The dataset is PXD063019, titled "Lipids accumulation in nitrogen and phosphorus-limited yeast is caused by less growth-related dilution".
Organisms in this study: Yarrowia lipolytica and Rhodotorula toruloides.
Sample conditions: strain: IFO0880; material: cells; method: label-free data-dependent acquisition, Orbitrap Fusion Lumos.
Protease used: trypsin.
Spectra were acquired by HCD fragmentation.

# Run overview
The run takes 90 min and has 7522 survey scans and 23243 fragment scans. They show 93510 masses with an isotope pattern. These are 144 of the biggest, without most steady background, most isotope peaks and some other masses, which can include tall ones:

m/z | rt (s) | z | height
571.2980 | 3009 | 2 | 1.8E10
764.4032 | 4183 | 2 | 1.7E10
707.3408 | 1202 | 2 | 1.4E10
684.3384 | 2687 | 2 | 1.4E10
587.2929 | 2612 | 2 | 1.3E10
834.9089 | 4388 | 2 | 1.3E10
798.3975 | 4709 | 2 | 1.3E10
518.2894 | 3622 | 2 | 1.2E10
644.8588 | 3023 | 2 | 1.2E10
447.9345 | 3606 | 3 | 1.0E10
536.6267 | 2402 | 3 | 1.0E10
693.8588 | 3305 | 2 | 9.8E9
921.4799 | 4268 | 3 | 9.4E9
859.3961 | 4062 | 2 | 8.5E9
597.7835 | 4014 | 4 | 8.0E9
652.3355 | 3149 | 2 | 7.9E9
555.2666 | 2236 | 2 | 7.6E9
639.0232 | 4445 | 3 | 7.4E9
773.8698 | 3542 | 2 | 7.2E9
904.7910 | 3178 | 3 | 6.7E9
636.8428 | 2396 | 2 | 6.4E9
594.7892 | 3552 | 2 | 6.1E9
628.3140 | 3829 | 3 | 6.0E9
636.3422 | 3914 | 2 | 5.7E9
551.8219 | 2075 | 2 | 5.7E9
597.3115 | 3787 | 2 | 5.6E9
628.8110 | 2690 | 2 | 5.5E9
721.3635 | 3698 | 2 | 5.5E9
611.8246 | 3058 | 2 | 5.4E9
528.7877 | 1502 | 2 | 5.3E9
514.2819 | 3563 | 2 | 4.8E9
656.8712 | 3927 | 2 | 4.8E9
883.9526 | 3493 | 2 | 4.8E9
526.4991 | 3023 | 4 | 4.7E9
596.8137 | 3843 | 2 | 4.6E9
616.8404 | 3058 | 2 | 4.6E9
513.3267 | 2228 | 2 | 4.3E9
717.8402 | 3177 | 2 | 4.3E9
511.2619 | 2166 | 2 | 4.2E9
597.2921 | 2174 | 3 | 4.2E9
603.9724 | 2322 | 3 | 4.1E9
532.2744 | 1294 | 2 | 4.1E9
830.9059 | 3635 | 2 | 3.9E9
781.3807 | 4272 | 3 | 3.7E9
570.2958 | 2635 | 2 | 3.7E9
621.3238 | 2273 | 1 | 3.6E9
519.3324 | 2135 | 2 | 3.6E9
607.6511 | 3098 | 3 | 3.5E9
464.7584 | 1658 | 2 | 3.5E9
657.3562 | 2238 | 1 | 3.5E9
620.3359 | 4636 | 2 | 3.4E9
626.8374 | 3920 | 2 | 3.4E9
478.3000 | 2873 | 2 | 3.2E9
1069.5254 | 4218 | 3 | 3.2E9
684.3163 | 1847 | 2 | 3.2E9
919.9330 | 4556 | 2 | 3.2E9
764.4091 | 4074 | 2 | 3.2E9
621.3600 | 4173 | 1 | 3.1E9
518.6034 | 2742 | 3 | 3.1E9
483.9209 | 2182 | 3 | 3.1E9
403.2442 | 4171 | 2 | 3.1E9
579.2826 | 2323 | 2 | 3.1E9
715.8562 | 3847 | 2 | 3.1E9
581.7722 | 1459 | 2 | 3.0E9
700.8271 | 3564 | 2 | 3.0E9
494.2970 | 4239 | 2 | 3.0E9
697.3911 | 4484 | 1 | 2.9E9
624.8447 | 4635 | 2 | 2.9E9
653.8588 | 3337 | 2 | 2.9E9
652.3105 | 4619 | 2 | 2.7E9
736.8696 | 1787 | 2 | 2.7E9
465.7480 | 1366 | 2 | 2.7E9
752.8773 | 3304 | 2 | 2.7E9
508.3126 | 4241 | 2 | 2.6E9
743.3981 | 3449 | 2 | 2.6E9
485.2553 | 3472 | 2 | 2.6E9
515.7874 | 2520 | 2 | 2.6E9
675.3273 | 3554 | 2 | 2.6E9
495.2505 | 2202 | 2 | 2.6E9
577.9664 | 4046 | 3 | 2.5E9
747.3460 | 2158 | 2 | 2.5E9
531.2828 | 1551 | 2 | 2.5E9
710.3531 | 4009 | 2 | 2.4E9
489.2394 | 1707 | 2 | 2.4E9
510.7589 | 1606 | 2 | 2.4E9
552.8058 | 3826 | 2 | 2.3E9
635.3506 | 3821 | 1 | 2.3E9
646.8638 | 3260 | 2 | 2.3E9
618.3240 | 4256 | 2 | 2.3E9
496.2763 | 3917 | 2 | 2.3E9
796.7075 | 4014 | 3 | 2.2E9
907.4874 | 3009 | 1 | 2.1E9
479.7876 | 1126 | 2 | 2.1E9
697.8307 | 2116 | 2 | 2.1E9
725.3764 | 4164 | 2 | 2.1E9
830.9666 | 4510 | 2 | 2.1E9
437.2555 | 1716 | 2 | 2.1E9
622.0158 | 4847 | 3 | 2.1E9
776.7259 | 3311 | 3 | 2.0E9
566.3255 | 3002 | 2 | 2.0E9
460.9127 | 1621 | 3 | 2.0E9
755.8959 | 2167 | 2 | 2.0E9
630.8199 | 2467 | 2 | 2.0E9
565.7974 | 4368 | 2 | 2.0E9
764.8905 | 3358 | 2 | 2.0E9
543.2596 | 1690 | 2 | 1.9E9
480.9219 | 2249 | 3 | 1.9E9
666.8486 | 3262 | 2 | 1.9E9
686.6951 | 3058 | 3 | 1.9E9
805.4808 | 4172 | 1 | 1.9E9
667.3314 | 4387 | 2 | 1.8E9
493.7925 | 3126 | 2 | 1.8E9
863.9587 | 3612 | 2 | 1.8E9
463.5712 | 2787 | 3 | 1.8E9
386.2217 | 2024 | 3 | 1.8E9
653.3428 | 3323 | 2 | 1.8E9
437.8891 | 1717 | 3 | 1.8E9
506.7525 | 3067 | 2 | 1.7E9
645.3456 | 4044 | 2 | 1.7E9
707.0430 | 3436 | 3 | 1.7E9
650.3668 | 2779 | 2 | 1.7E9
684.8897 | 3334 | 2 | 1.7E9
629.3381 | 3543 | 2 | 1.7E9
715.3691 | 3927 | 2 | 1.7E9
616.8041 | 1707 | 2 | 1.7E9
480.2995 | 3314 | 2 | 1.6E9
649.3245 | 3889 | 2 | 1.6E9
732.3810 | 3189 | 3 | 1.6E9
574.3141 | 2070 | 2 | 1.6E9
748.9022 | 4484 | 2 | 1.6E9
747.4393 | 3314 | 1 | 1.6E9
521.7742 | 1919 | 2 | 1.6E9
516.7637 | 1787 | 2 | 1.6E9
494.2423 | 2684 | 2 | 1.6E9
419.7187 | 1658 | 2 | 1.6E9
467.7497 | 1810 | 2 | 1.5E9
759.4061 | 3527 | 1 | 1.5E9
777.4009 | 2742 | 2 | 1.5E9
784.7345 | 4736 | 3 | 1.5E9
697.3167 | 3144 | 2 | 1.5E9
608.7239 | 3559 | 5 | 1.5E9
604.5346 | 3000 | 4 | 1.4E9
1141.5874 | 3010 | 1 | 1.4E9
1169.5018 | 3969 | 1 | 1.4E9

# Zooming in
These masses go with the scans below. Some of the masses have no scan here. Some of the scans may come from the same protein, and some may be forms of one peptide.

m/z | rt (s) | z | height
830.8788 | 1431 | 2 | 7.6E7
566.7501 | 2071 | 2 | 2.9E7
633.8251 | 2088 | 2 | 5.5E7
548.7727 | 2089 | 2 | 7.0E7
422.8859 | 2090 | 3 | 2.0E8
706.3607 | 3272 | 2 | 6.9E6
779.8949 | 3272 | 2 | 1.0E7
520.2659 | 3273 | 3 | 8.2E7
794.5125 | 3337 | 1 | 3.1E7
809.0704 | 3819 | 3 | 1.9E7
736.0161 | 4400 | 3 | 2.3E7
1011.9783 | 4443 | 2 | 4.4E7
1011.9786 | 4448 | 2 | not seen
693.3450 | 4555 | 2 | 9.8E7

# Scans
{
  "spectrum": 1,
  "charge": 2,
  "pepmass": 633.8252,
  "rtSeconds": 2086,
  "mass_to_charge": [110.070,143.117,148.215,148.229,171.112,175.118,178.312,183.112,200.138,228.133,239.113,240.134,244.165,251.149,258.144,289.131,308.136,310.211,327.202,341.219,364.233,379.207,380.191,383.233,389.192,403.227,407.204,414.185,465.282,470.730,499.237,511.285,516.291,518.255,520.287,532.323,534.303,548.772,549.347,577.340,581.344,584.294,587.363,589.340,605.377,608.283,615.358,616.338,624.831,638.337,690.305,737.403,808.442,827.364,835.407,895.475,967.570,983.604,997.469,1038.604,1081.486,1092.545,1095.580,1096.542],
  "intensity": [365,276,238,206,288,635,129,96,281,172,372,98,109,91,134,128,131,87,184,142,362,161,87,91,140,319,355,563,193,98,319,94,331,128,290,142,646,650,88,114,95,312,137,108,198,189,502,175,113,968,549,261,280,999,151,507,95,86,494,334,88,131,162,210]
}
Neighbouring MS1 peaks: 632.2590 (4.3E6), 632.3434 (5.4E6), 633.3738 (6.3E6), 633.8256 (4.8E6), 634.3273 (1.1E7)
Interpreted peaks: 110.070 (Imm-H) | 143.117 (a2) | 171.112 (b2) | 175.118 (y1) | 228.133 (internal-AVG) | 251.149 (internal-IH) | 327.202 (b4) | 341.219 (internal-AVGI) | 403.227 (y3) | 414.185 (y7 2+) | 470.730 (y8 2+) | 499.237 (y9 2+) | 518.255 (y4) | 548.772 (y10 2+) | 549.347 (a6) | 577.340 (b6) | 584.294 (y11 2+) | 624.831 (precursor-H2O 2+) | 690.305 (y6) | 827.364 (y7) | 997.469 (y9) | 1092.545 (b11) | 1096.542 (y10)
Proposed sequence: VAVGIHGDDIDR (firm, 99%)
Source protein: Ribonucleoside-diphosphate reductase (AAT19DRAFT_11290, A0A2S9ZXT2)

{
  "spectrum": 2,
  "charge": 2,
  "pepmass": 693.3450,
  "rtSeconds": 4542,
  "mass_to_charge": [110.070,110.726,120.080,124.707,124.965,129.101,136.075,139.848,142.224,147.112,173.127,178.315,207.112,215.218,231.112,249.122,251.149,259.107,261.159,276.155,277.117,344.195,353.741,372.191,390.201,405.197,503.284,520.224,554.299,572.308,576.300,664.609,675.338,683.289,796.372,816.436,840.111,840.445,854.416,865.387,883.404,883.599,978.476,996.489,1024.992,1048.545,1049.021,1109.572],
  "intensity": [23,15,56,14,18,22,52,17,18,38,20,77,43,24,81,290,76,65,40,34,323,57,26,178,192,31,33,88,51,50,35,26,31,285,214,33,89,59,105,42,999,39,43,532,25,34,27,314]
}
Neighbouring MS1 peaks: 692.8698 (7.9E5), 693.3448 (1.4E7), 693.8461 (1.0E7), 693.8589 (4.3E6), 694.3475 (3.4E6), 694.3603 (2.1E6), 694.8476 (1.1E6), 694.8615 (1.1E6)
Interpreted peaks: 120.080 (Imm-F) | 129.101 (y1-H2O) | 136.075 (Imm-Y) | 147.112 (y1) | 249.122 (a2) | 259.107 (b2-H2O) | 261.159 (internal-FL) | 276.155 (y2) | 277.117 (b2) | 372.191 (b3-H2O) | 390.201 (b3) | 405.197 (y3) | 503.284 (b4) | 520.224 (y4) | 572.308 (b5-H2O) | 683.289 (y5) | 796.372 (y6) | 865.387 (y7-H2O) | 883.404 (y7) | 978.476 (y8-H2O) | 996.489 (y8) | 1109.572 (y9)
Proposed sequence: EFLLSLYDEEK (firm, 99%)
Source protein: BY PROTMAP: gi|472585966|gb|EMS23508.1| GYF domain containing protein [Rhodosporidium toruloides NP11] gi|647395636|emb|CDR37217.1| RHTO0S02e12134g1_1 [Rhodosporidium toruloides] (FGENESH: predicted gene_5.163, A0A0K3CDT5)

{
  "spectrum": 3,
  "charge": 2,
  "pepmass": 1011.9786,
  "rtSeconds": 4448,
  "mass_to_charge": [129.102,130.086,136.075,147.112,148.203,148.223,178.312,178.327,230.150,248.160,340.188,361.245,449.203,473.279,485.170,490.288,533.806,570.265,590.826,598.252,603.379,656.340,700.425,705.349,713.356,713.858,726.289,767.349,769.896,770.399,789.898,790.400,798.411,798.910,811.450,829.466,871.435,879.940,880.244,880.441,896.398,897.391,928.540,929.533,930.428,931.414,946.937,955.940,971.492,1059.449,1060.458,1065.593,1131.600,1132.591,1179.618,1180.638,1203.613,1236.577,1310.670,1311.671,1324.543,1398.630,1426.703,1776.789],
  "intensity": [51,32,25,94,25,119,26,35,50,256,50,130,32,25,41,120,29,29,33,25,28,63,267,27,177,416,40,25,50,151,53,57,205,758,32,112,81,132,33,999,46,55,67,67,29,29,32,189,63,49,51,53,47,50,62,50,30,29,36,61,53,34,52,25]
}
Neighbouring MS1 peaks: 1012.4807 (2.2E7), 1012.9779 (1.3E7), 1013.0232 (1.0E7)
Interpreted peaks: 129.102 (y1-H2O) | 130.086 (y1-NH3) | 136.075 (Imm-Y) | 147.112 (y1) | 230.150 (y2-H2O) | 248.160 (y2) | 340.188 (internal-EPI) | 361.245 (y3) | 449.203 (internal-YGLD) | 485.170 (b4) | 490.288 (y4) | 598.252 (b5) | 603.379 (y5) | 700.425 (y6) | 713.356 (y12 2+) | 767.349 (b13 2+) | 769.896 (y13 2+) | 789.898 (y14-NH3 2+) | 790.400 (y14-NH3 2+ iso1) | 798.411 (y14 2+) | 811.450 (y7-H2O) | 829.466 (y7) | 871.435 (y15-NH3 2+) | 879.940 (y15 2+) | 928.540 (y8) | 946.937 (y16-NH3 2+) | 1065.593 (y9) | 1310.670 (y11)
Proposed sequence: LC(triox)YGLDMNHVEPIEITK (good, 90%)
Source protein: Ribonucleoside-diphosphate reductase (AAT19DRAFT_11290, A0A2S9ZXT2)

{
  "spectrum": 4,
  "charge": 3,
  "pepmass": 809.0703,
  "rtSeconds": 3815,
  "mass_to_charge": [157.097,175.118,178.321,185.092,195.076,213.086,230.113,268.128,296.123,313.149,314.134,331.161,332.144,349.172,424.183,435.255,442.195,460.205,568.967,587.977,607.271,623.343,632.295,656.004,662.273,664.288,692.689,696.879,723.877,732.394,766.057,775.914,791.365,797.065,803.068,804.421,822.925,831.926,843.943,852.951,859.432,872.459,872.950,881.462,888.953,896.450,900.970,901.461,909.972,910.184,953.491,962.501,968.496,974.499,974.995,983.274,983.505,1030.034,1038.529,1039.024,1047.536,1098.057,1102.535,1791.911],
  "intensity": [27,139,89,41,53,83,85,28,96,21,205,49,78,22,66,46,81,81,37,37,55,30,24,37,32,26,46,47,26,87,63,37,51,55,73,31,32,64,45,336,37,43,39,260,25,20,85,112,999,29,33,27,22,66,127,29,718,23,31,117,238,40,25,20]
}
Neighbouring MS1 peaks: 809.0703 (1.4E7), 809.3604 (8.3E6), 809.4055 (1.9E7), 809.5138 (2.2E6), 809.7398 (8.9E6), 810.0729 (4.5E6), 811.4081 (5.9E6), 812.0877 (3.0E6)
Interpreted peaks: 157.097 (internal-PS-CO) | 175.118 (y1) | 185.092 (internal-PS) | 213.086 (b2-H2O) | 230.113 (internal-TQ) | 313.149 (internal-PGSA) | 314.134 (b3-H2O) | 331.161 (internal-TTQ) | 332.144 (b3) | 435.255 (y7 2+) | 442.195 (b4-H2O) | 460.205 (b4) | 607.271 (b5) | 623.343 (y11 2+) | 664.288 (b6) | 696.879 (y12 2+) | 723.877 (y13-NH3 2+) | 732.394 (y13 2+) | 766.057 (y22 3+) | 775.914 (y14 2+) | 803.068 (precursor-H2O 3+) | 804.421 (y15 2+) | 843.943 (y16-H2O 2+) | 852.951 (y16 2+) | 872.459 (y17-H2O 2+) | 872.950 (y17-NH3 2+) | 881.462 (y17 2+) | 900.970 (y18-H2O 2+) | 901.461 (y18-NH3 2+) | 909.972 (y18 2+) | 974.499 (y19-H2O 2+) | 974.995 (y19-NH3 2+) | 983.505 (y19 2+) | 1038.529 (y20-H2O 2+) | 1039.024 (y20-NH3 2+) | 1047.536 (y20 2+) | 1098.057 (y21 2+)
Proposed sequence: (ac)-STTQFGGPGSAFSFAAPTRPSRR (firm, 99%)
Source protein: BY PROTMAP: gi|472585966|gb|EMS23508.1| GYF domain containing protein [Rhodosporidium toruloides NP11] gi|647395636|emb|CDR37217.1| RHTO0S02e12134g1_1 [Rhodosporidium toruloides] (FGENESH: predicted gene_5.163, A0A0K3CDT5)

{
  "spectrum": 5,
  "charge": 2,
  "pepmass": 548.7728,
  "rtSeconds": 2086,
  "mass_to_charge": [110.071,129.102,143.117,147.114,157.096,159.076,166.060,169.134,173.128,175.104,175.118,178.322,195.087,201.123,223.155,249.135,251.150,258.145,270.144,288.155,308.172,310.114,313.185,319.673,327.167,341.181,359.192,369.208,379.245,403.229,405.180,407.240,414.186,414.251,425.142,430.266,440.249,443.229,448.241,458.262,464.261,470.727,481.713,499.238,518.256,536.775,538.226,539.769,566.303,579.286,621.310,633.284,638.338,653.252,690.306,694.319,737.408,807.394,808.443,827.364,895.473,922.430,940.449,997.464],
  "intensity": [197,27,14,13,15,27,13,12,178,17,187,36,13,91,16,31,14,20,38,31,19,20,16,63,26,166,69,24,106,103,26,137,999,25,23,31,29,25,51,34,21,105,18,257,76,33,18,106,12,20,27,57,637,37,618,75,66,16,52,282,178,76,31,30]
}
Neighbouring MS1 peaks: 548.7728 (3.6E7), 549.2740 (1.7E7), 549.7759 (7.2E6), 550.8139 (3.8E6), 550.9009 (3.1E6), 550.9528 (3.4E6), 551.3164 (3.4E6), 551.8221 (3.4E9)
Interpreted peaks: 110.071 (Imm-H) | 175.118 (y1) | 308.172 (b3) | 403.229 (y3) | 464.261 (b5) | 499.238 (y9 2+) | 518.256 (y4) | 539.769 (precursor-H2O 2+) | 579.286 (b6) | 633.284 (y5) | 694.319 (b7) | 807.394 (b8) | 922.430 (b9) | 997.464 (y9)
Proposed sequence: VHAGVDDIDR (good, 90%) or VHAVGDDIDR (speculative, 10%)
The order of two neighbouring residues is in doubt.
Source protein: BY PROTMAP: gi|472584333|gb|EMS21927.1| Rho guanyl-nucleotide exchange factor [Rhodosporidium toruloides NP11] gi|647395334|emb|CDR36662.1| RHTO0S02e05182g1_1 [Rhodosporidium toruloides] (FGENESH: predicted gene_8.330, A0A0K3CFW5)

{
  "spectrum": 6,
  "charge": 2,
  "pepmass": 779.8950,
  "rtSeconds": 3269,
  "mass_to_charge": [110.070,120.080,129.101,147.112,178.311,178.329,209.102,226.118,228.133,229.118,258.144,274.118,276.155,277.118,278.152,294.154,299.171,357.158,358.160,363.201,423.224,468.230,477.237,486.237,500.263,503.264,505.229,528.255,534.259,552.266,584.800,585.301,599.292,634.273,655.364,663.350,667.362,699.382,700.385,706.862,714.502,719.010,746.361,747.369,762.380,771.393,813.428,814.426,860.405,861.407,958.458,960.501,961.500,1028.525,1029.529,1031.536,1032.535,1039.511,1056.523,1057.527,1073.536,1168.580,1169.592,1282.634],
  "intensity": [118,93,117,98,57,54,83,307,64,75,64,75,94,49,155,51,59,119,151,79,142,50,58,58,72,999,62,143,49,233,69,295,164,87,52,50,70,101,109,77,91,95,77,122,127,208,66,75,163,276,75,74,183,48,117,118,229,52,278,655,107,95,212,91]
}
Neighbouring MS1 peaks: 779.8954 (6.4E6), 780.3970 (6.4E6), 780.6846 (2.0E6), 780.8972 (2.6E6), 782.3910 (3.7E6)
Interpreted peaks: 110.070 (Imm-H) | 120.080 (Imm-F) | 129.101 (y1-H2O) | 147.112 (y1) | 209.102 (internal-HA) | 226.118 (internal-PQ) | 274.118 (b3-H2O) | 278.152 (y2) | 294.154 (internal-GVH) | 357.158 (internal-PQM) | 486.237 (y4-NH3) | 500.263 (a5) | 503.264 (y4) | 528.255 (b5) | 584.800 (y10 2+) | 585.301 (y5-NH3) | 599.292 (b6) | 699.382 (y6) | 746.361 (b7) | 813.428 (y7) | 860.405 (b8) | 960.501 (y8) | 1028.525 (a10) | 1031.536 (y9) | 1056.523 (b10)
Proposed sequence: FSGVHAFNPVPQMK (firm, 99%)
Source protein: 3-hydroxyacyl-CoA dehydrogenase (FGENESH: predicted gene_15.129, A0A0K3CQL1)

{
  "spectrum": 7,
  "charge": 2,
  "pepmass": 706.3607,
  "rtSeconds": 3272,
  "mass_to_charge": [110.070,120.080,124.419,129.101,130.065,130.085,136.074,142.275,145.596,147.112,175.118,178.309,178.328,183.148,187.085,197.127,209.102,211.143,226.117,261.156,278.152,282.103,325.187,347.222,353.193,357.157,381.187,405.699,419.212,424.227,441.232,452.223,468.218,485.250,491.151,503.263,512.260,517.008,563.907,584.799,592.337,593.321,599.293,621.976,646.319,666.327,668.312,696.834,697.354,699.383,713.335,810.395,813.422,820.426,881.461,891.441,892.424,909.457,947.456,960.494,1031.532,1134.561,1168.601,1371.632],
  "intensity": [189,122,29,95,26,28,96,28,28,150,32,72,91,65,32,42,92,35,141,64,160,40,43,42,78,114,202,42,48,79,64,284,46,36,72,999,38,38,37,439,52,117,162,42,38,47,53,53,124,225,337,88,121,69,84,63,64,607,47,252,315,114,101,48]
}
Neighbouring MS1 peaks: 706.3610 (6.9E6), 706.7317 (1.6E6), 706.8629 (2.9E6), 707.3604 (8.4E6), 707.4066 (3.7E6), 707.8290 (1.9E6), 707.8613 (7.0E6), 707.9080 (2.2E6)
Relative to scan 6, this peptide measures about 147.07 Da lighter. The two peak together, so the shorter may have broken off the longer in the ion source. Recurring here: that scan's y1, y2, y4, y6, y7, y8, y9 and y10 2+. Shifted by that mass: that scan's b5 to 381.187 (b4 here), b6 to 452.223 (b5 here), b7 to 599.293 (b6 here), b8 to 713.335 (b7 here), b10 to 909.457 (b9 here).
Interpreted peaks: 110.070 (Imm-H) | 120.080 (Imm-F) | 129.101 (y1-H2O) | 130.085 (y1-NH3) | 147.112 (y1) | 197.127 (internal-PV) | 209.102 (internal-HA) | 226.117 (b3-H2O) | 278.152 (y2) | 325.187 (internal-VPQ) | 353.193 (a4) | 357.157 (internal-PQM) | 381.187 (b4) | 405.699 (b8 2+) | 424.227 (a5) | 452.223 (b5) | 485.250 (y4-H2O) | 503.263 (y4) | 584.799 (y10 2+) | 599.293 (b6) | 697.354 (precursor-H2O 2+) | 699.383 (y6) | 713.335 (b7) | 810.395 (b8) | 813.422 (y7) | 881.461 (a9) | 891.441 (b9-H2O) | 892.424 (b9-NH3) | 909.457 (b9) | 960.494 (y8) | 1031.532 (y9) | 1134.561 (b11) | 1168.601 (y10)
Proposed sequence: SGVHAFNPVPQMK (firm, 99%)
Source protein: 3-hydroxyacyl-CoA dehydrogenase (FGENESH: predicted gene_15.129, A0A0K3CQL1)

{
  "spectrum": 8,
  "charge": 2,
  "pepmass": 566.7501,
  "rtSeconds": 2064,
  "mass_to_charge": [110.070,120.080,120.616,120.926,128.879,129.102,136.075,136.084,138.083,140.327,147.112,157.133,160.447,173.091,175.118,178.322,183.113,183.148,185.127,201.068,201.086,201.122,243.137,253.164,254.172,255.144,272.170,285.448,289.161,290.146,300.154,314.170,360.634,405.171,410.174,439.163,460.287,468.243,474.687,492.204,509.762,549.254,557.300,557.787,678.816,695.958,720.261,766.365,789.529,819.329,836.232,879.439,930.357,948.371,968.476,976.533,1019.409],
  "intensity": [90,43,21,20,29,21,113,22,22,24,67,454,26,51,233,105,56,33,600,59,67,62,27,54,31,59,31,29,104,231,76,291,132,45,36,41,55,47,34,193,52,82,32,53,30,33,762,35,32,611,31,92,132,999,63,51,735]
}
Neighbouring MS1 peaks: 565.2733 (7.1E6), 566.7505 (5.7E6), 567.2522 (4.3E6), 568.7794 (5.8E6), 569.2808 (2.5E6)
Interpreted peaks: 157.133 (a2) | 173.091 (internal-AE-CO) | 175.118 (y1) | 185.127 (b2) | 201.086 (internal-AE) | 290.146 (y2) | 300.154 (internal-AEV) | 314.170 (b3) | 360.634 (y5 2+) | 405.171 (y3) | 474.687 (y7 2+) | 492.204 (y4) | 720.261 (y5) | 819.329 (y6) | 930.357 (y7-H2O) | 948.371 (y7) | 1019.409 (y8)
Proposed sequence: IAEVC(nem)SDDR (firm, 99%)
Source protein: 3-hydroxyacyl-CoA dehydrogenase (FGENESH: predicted gene_15.129, A0A0K3CQL1)

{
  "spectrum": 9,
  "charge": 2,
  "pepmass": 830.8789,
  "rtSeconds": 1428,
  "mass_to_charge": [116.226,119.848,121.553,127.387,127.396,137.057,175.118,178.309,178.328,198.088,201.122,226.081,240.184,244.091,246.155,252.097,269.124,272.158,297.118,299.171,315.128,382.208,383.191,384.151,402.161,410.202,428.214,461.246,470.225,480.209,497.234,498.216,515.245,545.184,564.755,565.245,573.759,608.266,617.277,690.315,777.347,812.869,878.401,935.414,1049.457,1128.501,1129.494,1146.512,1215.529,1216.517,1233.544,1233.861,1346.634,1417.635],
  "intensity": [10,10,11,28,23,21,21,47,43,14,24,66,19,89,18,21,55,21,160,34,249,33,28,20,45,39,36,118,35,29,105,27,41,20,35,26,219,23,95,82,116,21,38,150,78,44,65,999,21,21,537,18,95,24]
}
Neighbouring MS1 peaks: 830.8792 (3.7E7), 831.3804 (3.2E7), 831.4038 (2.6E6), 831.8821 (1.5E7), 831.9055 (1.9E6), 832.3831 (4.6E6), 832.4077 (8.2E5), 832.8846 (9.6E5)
Interpreted peaks: 175.118 (y1) | 201.122 (internal-LS) | 226.081 (b2-H2O) | 244.091 (b2) | 246.155 (y2) | 269.124 (internal-PNG) | 272.158 (internal-ALS) | 297.118 (b3-H2O) | 299.171 (internal-NAL) | 315.128 (b3) | 410.202 (b4-H2O) | 428.214 (b4) | 461.246 (y5) | 497.234 (b5-H2O) | 498.216 (b5-NH3) | 515.245 (b5) | 564.755 (y13-H2O 2+) | 565.245 (y13-NH3 2+) | 573.759 (y13 2+) | 608.266 (y14-H2O 2+) | 617.277 (y14 2+) | 690.315 (y8) | 777.347 (y9) | 878.401 (y10) | 935.414 (y11) | 1049.457 (y12) | 1128.501 (y13-H2O) | 1129.494 (y13-NH3) | 1146.512 (y13) | 1215.529 (y14-H2O) | 1216.517 (y14-NH3) | 1233.544 (y14) | 1346.634 (y15)
Proposed sequence: ENALSPNGTSGGDAGSAR (firm, 99%)
Source protein: BY PROTMAP: gi|472585966|gb|EMS23508.1| GYF domain containing protein [Rhodosporidium toruloides NP11] gi|647395636|emb|CDR37217.1| RHTO0S02e12134g1_1 [Rhodosporidium toruloides] (FGENESH: predicted gene_5.163, A0A0K3CDT5)

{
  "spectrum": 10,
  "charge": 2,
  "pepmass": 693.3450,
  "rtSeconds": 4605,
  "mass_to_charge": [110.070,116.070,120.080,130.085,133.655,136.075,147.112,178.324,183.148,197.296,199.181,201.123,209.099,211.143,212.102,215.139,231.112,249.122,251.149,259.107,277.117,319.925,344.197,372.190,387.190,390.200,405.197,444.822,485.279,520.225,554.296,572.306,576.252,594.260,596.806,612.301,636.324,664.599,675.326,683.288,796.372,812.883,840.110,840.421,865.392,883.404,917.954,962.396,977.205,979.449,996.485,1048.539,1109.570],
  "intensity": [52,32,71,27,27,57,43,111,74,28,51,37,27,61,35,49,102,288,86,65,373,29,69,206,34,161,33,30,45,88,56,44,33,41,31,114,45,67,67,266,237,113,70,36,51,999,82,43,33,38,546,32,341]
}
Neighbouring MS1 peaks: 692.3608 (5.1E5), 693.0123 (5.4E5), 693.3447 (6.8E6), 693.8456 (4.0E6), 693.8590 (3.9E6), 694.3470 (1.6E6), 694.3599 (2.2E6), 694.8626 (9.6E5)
Same precursor as scan 2. The peaks in common include that scan's y1, y3, y4, y5, y6, y7, y8 and y9.
Interpreted peaks: 120.080 (Imm-F) | 130.085 (y1-NH3) | 136.075 (Imm-Y) | 147.112 (y1) | 201.123 (internal-LS) | 249.122 (a2) | 259.107 (b2-H2O) | 277.117 (b2) | 372.190 (b3-H2O) | 387.190 (y3-H2O) | 390.200 (b3) | 405.197 (y3) | 485.279 (b4-H2O) | 520.225 (y4) | 572.306 (b5-H2O) | 683.288 (y5) | 796.372 (y6) | 865.392 (y7-H2O) | 883.404 (y7) | 996.485 (y8) | 1109.570 (y9)
Proposed sequence: EFLLSLYDEEK (firm, 99%)
Source protein: BY PROTMAP: gi|472585966|gb|EMS23508.1| GYF domain containing protein [Rhodosporidium toruloides NP11] gi|647395636|emb|CDR37217.1| RHTO0S02e12134g1_1 [Rhodosporidium toruloides] (FGENESH: predicted gene_5.163, A0A0K3CDT5)

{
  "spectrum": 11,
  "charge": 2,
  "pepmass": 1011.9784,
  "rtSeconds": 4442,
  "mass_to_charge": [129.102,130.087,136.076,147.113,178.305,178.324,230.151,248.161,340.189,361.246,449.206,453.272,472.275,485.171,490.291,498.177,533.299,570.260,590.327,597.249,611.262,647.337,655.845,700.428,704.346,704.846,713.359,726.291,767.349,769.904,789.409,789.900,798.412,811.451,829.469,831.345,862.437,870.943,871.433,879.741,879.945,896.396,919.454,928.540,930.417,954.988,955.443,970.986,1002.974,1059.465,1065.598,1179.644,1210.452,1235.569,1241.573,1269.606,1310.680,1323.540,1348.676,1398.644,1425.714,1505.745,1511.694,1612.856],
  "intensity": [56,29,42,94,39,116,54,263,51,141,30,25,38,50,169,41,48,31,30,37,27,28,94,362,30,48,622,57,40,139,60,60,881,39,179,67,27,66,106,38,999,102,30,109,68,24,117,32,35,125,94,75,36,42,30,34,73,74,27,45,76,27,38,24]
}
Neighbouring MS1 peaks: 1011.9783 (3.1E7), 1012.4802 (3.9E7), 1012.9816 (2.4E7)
Same precursor as scan 3 and at about the same time. The peaks in common include that scan's y7, y8, y9, y11, y12 2+, y13 2+, y14 2+ and y15 2+.
Interpreted peaks: 129.102 (y1-H2O) | 130.087 (y1-NH3) | 136.076 (Imm-Y) | 147.113 (y1) | 230.151 (y2-H2O) | 248.161 (y2) | 340.189 (internal-EPI) | 361.246 (y3) | 449.206 (internal-YGLD) | 453.272 (internal-PIEI) | 472.275 (y4-H2O) | 485.171 (b4) | 490.291 (y4) | 498.177 (internal-DMNH) | 533.299 (y9 2+) | 590.327 (y10 2+) | 647.337 (y11-NH3 2+) | 655.845 (y11 2+) | 700.428 (y6) | 704.346 (y12-H2O 2+) | 704.846 (y12-NH3 2+) | 713.359 (y12 2+) | 767.349 (b13 2+) | 769.904 (y13 2+) | 789.409 (y14-H2O 2+) | 789.900 (y14-NH3 2+) | 798.412 (y14 2+) | 811.451 (y7-H2O) | 829.469 (y7) | 870.943 (y15-H2O 2+) | 871.433 (y15-NH3 2+) | 879.945 (y15 2+) | 928.540 (y8) | 930.417 (b16-NH3 2+) | 955.443 (y16 2+) | 1002.974 (precursor-H2O 2+) | 1065.598 (y9) | 1179.644 (y10) | 1310.680 (y11) | 1323.540 (b11) | 1425.714 (y12)
Proposed sequence: LC(triox)YGLDMNHVEPIEITK (good, 90%)
Source protein: Ribonucleoside-diphosphate reductase (AAT19DRAFT_11290, A0A2S9ZXT2)

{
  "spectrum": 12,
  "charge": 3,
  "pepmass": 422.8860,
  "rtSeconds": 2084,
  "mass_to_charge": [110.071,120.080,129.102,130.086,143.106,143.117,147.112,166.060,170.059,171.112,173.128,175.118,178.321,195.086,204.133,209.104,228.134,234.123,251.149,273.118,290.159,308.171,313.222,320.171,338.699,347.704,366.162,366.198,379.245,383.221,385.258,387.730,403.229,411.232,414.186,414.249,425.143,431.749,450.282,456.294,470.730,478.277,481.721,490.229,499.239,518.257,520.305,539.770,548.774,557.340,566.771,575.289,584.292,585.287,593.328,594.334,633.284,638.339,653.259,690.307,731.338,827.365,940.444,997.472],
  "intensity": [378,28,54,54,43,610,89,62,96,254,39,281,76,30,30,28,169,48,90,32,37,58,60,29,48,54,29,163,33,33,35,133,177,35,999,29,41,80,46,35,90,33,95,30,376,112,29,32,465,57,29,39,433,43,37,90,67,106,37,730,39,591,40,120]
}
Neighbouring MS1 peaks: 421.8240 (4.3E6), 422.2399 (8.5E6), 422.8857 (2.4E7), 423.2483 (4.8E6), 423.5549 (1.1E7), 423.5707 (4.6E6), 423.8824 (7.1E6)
The same neutral mass as scan 1, at another charge and at about the same time. Shared peaks include that scan's y6, y7, y7 2+, y8 2+, y9, y9 2+, y10 2+ and y11 2+.
Interpreted peaks: 110.071 (Imm-H) | 143.117 (a2) | 171.112 (b2) | 175.118 (y1) | 195.086 (internal-HG) | 228.134 (internal-AVG) | 251.149 (internal-IH) | 273.118 (y2-NH3) | 308.171 (internal-GIH) | 366.198 (b8-H2O 2+) | 403.229 (y3) | 414.186 (y7 2+) | 425.143 (internal-HGDD) | 470.730 (y8 2+) | 490.229 (y9-H2O 2+) | 499.239 (y9 2+) | 518.257 (y4) | 539.770 (y10-H2O 2+) | 548.774 (y10 2+) | 575.289 (y11-H2O 2+) | 584.292 (y11 2+) | 633.284 (y5) | 690.307 (y6) | 827.365 (y7) | 940.444 (y8) | 997.472 (y9)
Proposed sequence: VAVGIHGDDIDR (firm, 99%)
Source protein: Ribonucleoside-diphosphate reductase (AAT19DRAFT_11290, A0A2S9ZXT2)

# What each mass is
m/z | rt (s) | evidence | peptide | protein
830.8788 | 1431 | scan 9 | ENALSPNGTSGGDAGSAR | BY PROTMAP: gi|472585966|gb|EMS23508.1| GYF domain containing protein [Rhodosporidium toruloides NP11] gi|647395636|emb|CDR37217.1| RHTO0S02e12134g1_1 [Rhodosporidium toruloides] (A0A0K3CDT5)
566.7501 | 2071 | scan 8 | IAEVC(nem)SDDR | 3-hydroxyacyl-CoA dehydrogenase (A0A0K3CQL1)
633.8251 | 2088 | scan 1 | VAVGIHGDDIDR | Ribonucleoside-diphosphate reductase (A0A2S9ZXT2)
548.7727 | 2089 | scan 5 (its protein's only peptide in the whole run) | VHAGVDDIDR | BY PROTMAP: gi|472584333|gb|EMS21927.1| Rho guanyl-nucleotide exchange factor [Rhodosporidium toruloides NP11] gi|647395334|emb|CDR36662.1| RHTO0S02e05182g1_1 [Rhodosporidium toruloides] (A0A0K3CFW5) (rests on one peptide)
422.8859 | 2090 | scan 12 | VAVGIHGDDIDR | Ribonucleoside-diphosphate reductase (A0A2S9ZXT2)
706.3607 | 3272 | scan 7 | SGVHAFNPVPQMK | 3-hydroxyacyl-CoA dehydrogenase (A0A0K3CQL1)
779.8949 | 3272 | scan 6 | FSGVHAFNPVPQMK | 3-hydroxyacyl-CoA dehydrogenase (A0A0K3CQL1)
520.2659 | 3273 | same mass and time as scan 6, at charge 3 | FSGVHAFNPVPQMK | 3-hydroxyacyl-CoA dehydrogenase (A0A0K3CQL1)
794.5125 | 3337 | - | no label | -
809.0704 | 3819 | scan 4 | (ac)-STTQFGGPGSAFSFAAPTRPSRR | BY PROTMAP: gi|472585966|gb|EMS23508.1| GYF domain containing protein [Rhodosporidium toruloides NP11] gi|647395636|emb|CDR37217.1| RHTO0S02e12134g1_1 [Rhodosporidium toruloides] (A0A0K3CDT5)
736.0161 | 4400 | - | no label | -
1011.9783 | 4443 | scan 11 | LC(triox)YGLDMNHVEPIEITK | Ribonucleoside-diphosphate reductase (A0A2S9ZXT2)
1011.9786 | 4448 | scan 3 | LC(triox)YGLDMNHVEPIEITK | Ribonucleoside-diphosphate reductase (A0A2S9ZXT2)
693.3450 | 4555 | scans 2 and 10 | EFLLSLYDEEK | BY PROTMAP: gi|472585966|gb|EMS23508.1| GYF domain containing protein [Rhodosporidium toruloides NP11] gi|647395636|emb|CDR37217.1| RHTO0S02e12134g1_1 [Rhodosporidium toruloides] (A0A0K3CDT5)

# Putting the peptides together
- Scans 1, 3, 11 and 12: 2 peptides of Ribonucleoside-diphosphate reductase (AAT19DRAFT_11290, A0A2S9ZXT2). These scans cover residues 26-42 and 175-186 of its 932 residues.
- Scans 2, 4, 9 and 10: 3 peptides of BY PROTMAP: gi|472585966|gb|EMS23508.1| GYF domain containing protein [Rhodosporidium toruloides NP11] gi|647395636|emb|CDR37217.1| RHTO0S02e12134g1_1 [Rhodosporidium toruloides] (FGENESH: predicted gene_5.163, A0A0K3CDT5). These scans cover residues 2-24, 72-89 and 126-136 of its 1217 residues.
- Scans 6, 7 and 8: 3 peptides of 3-hydroxyacyl-CoA dehydrogenase (FGENESH: predicted gene_15.129, A0A0K3CQL1). These scans cover residues 158-166 and 170-183 of its 324 residues.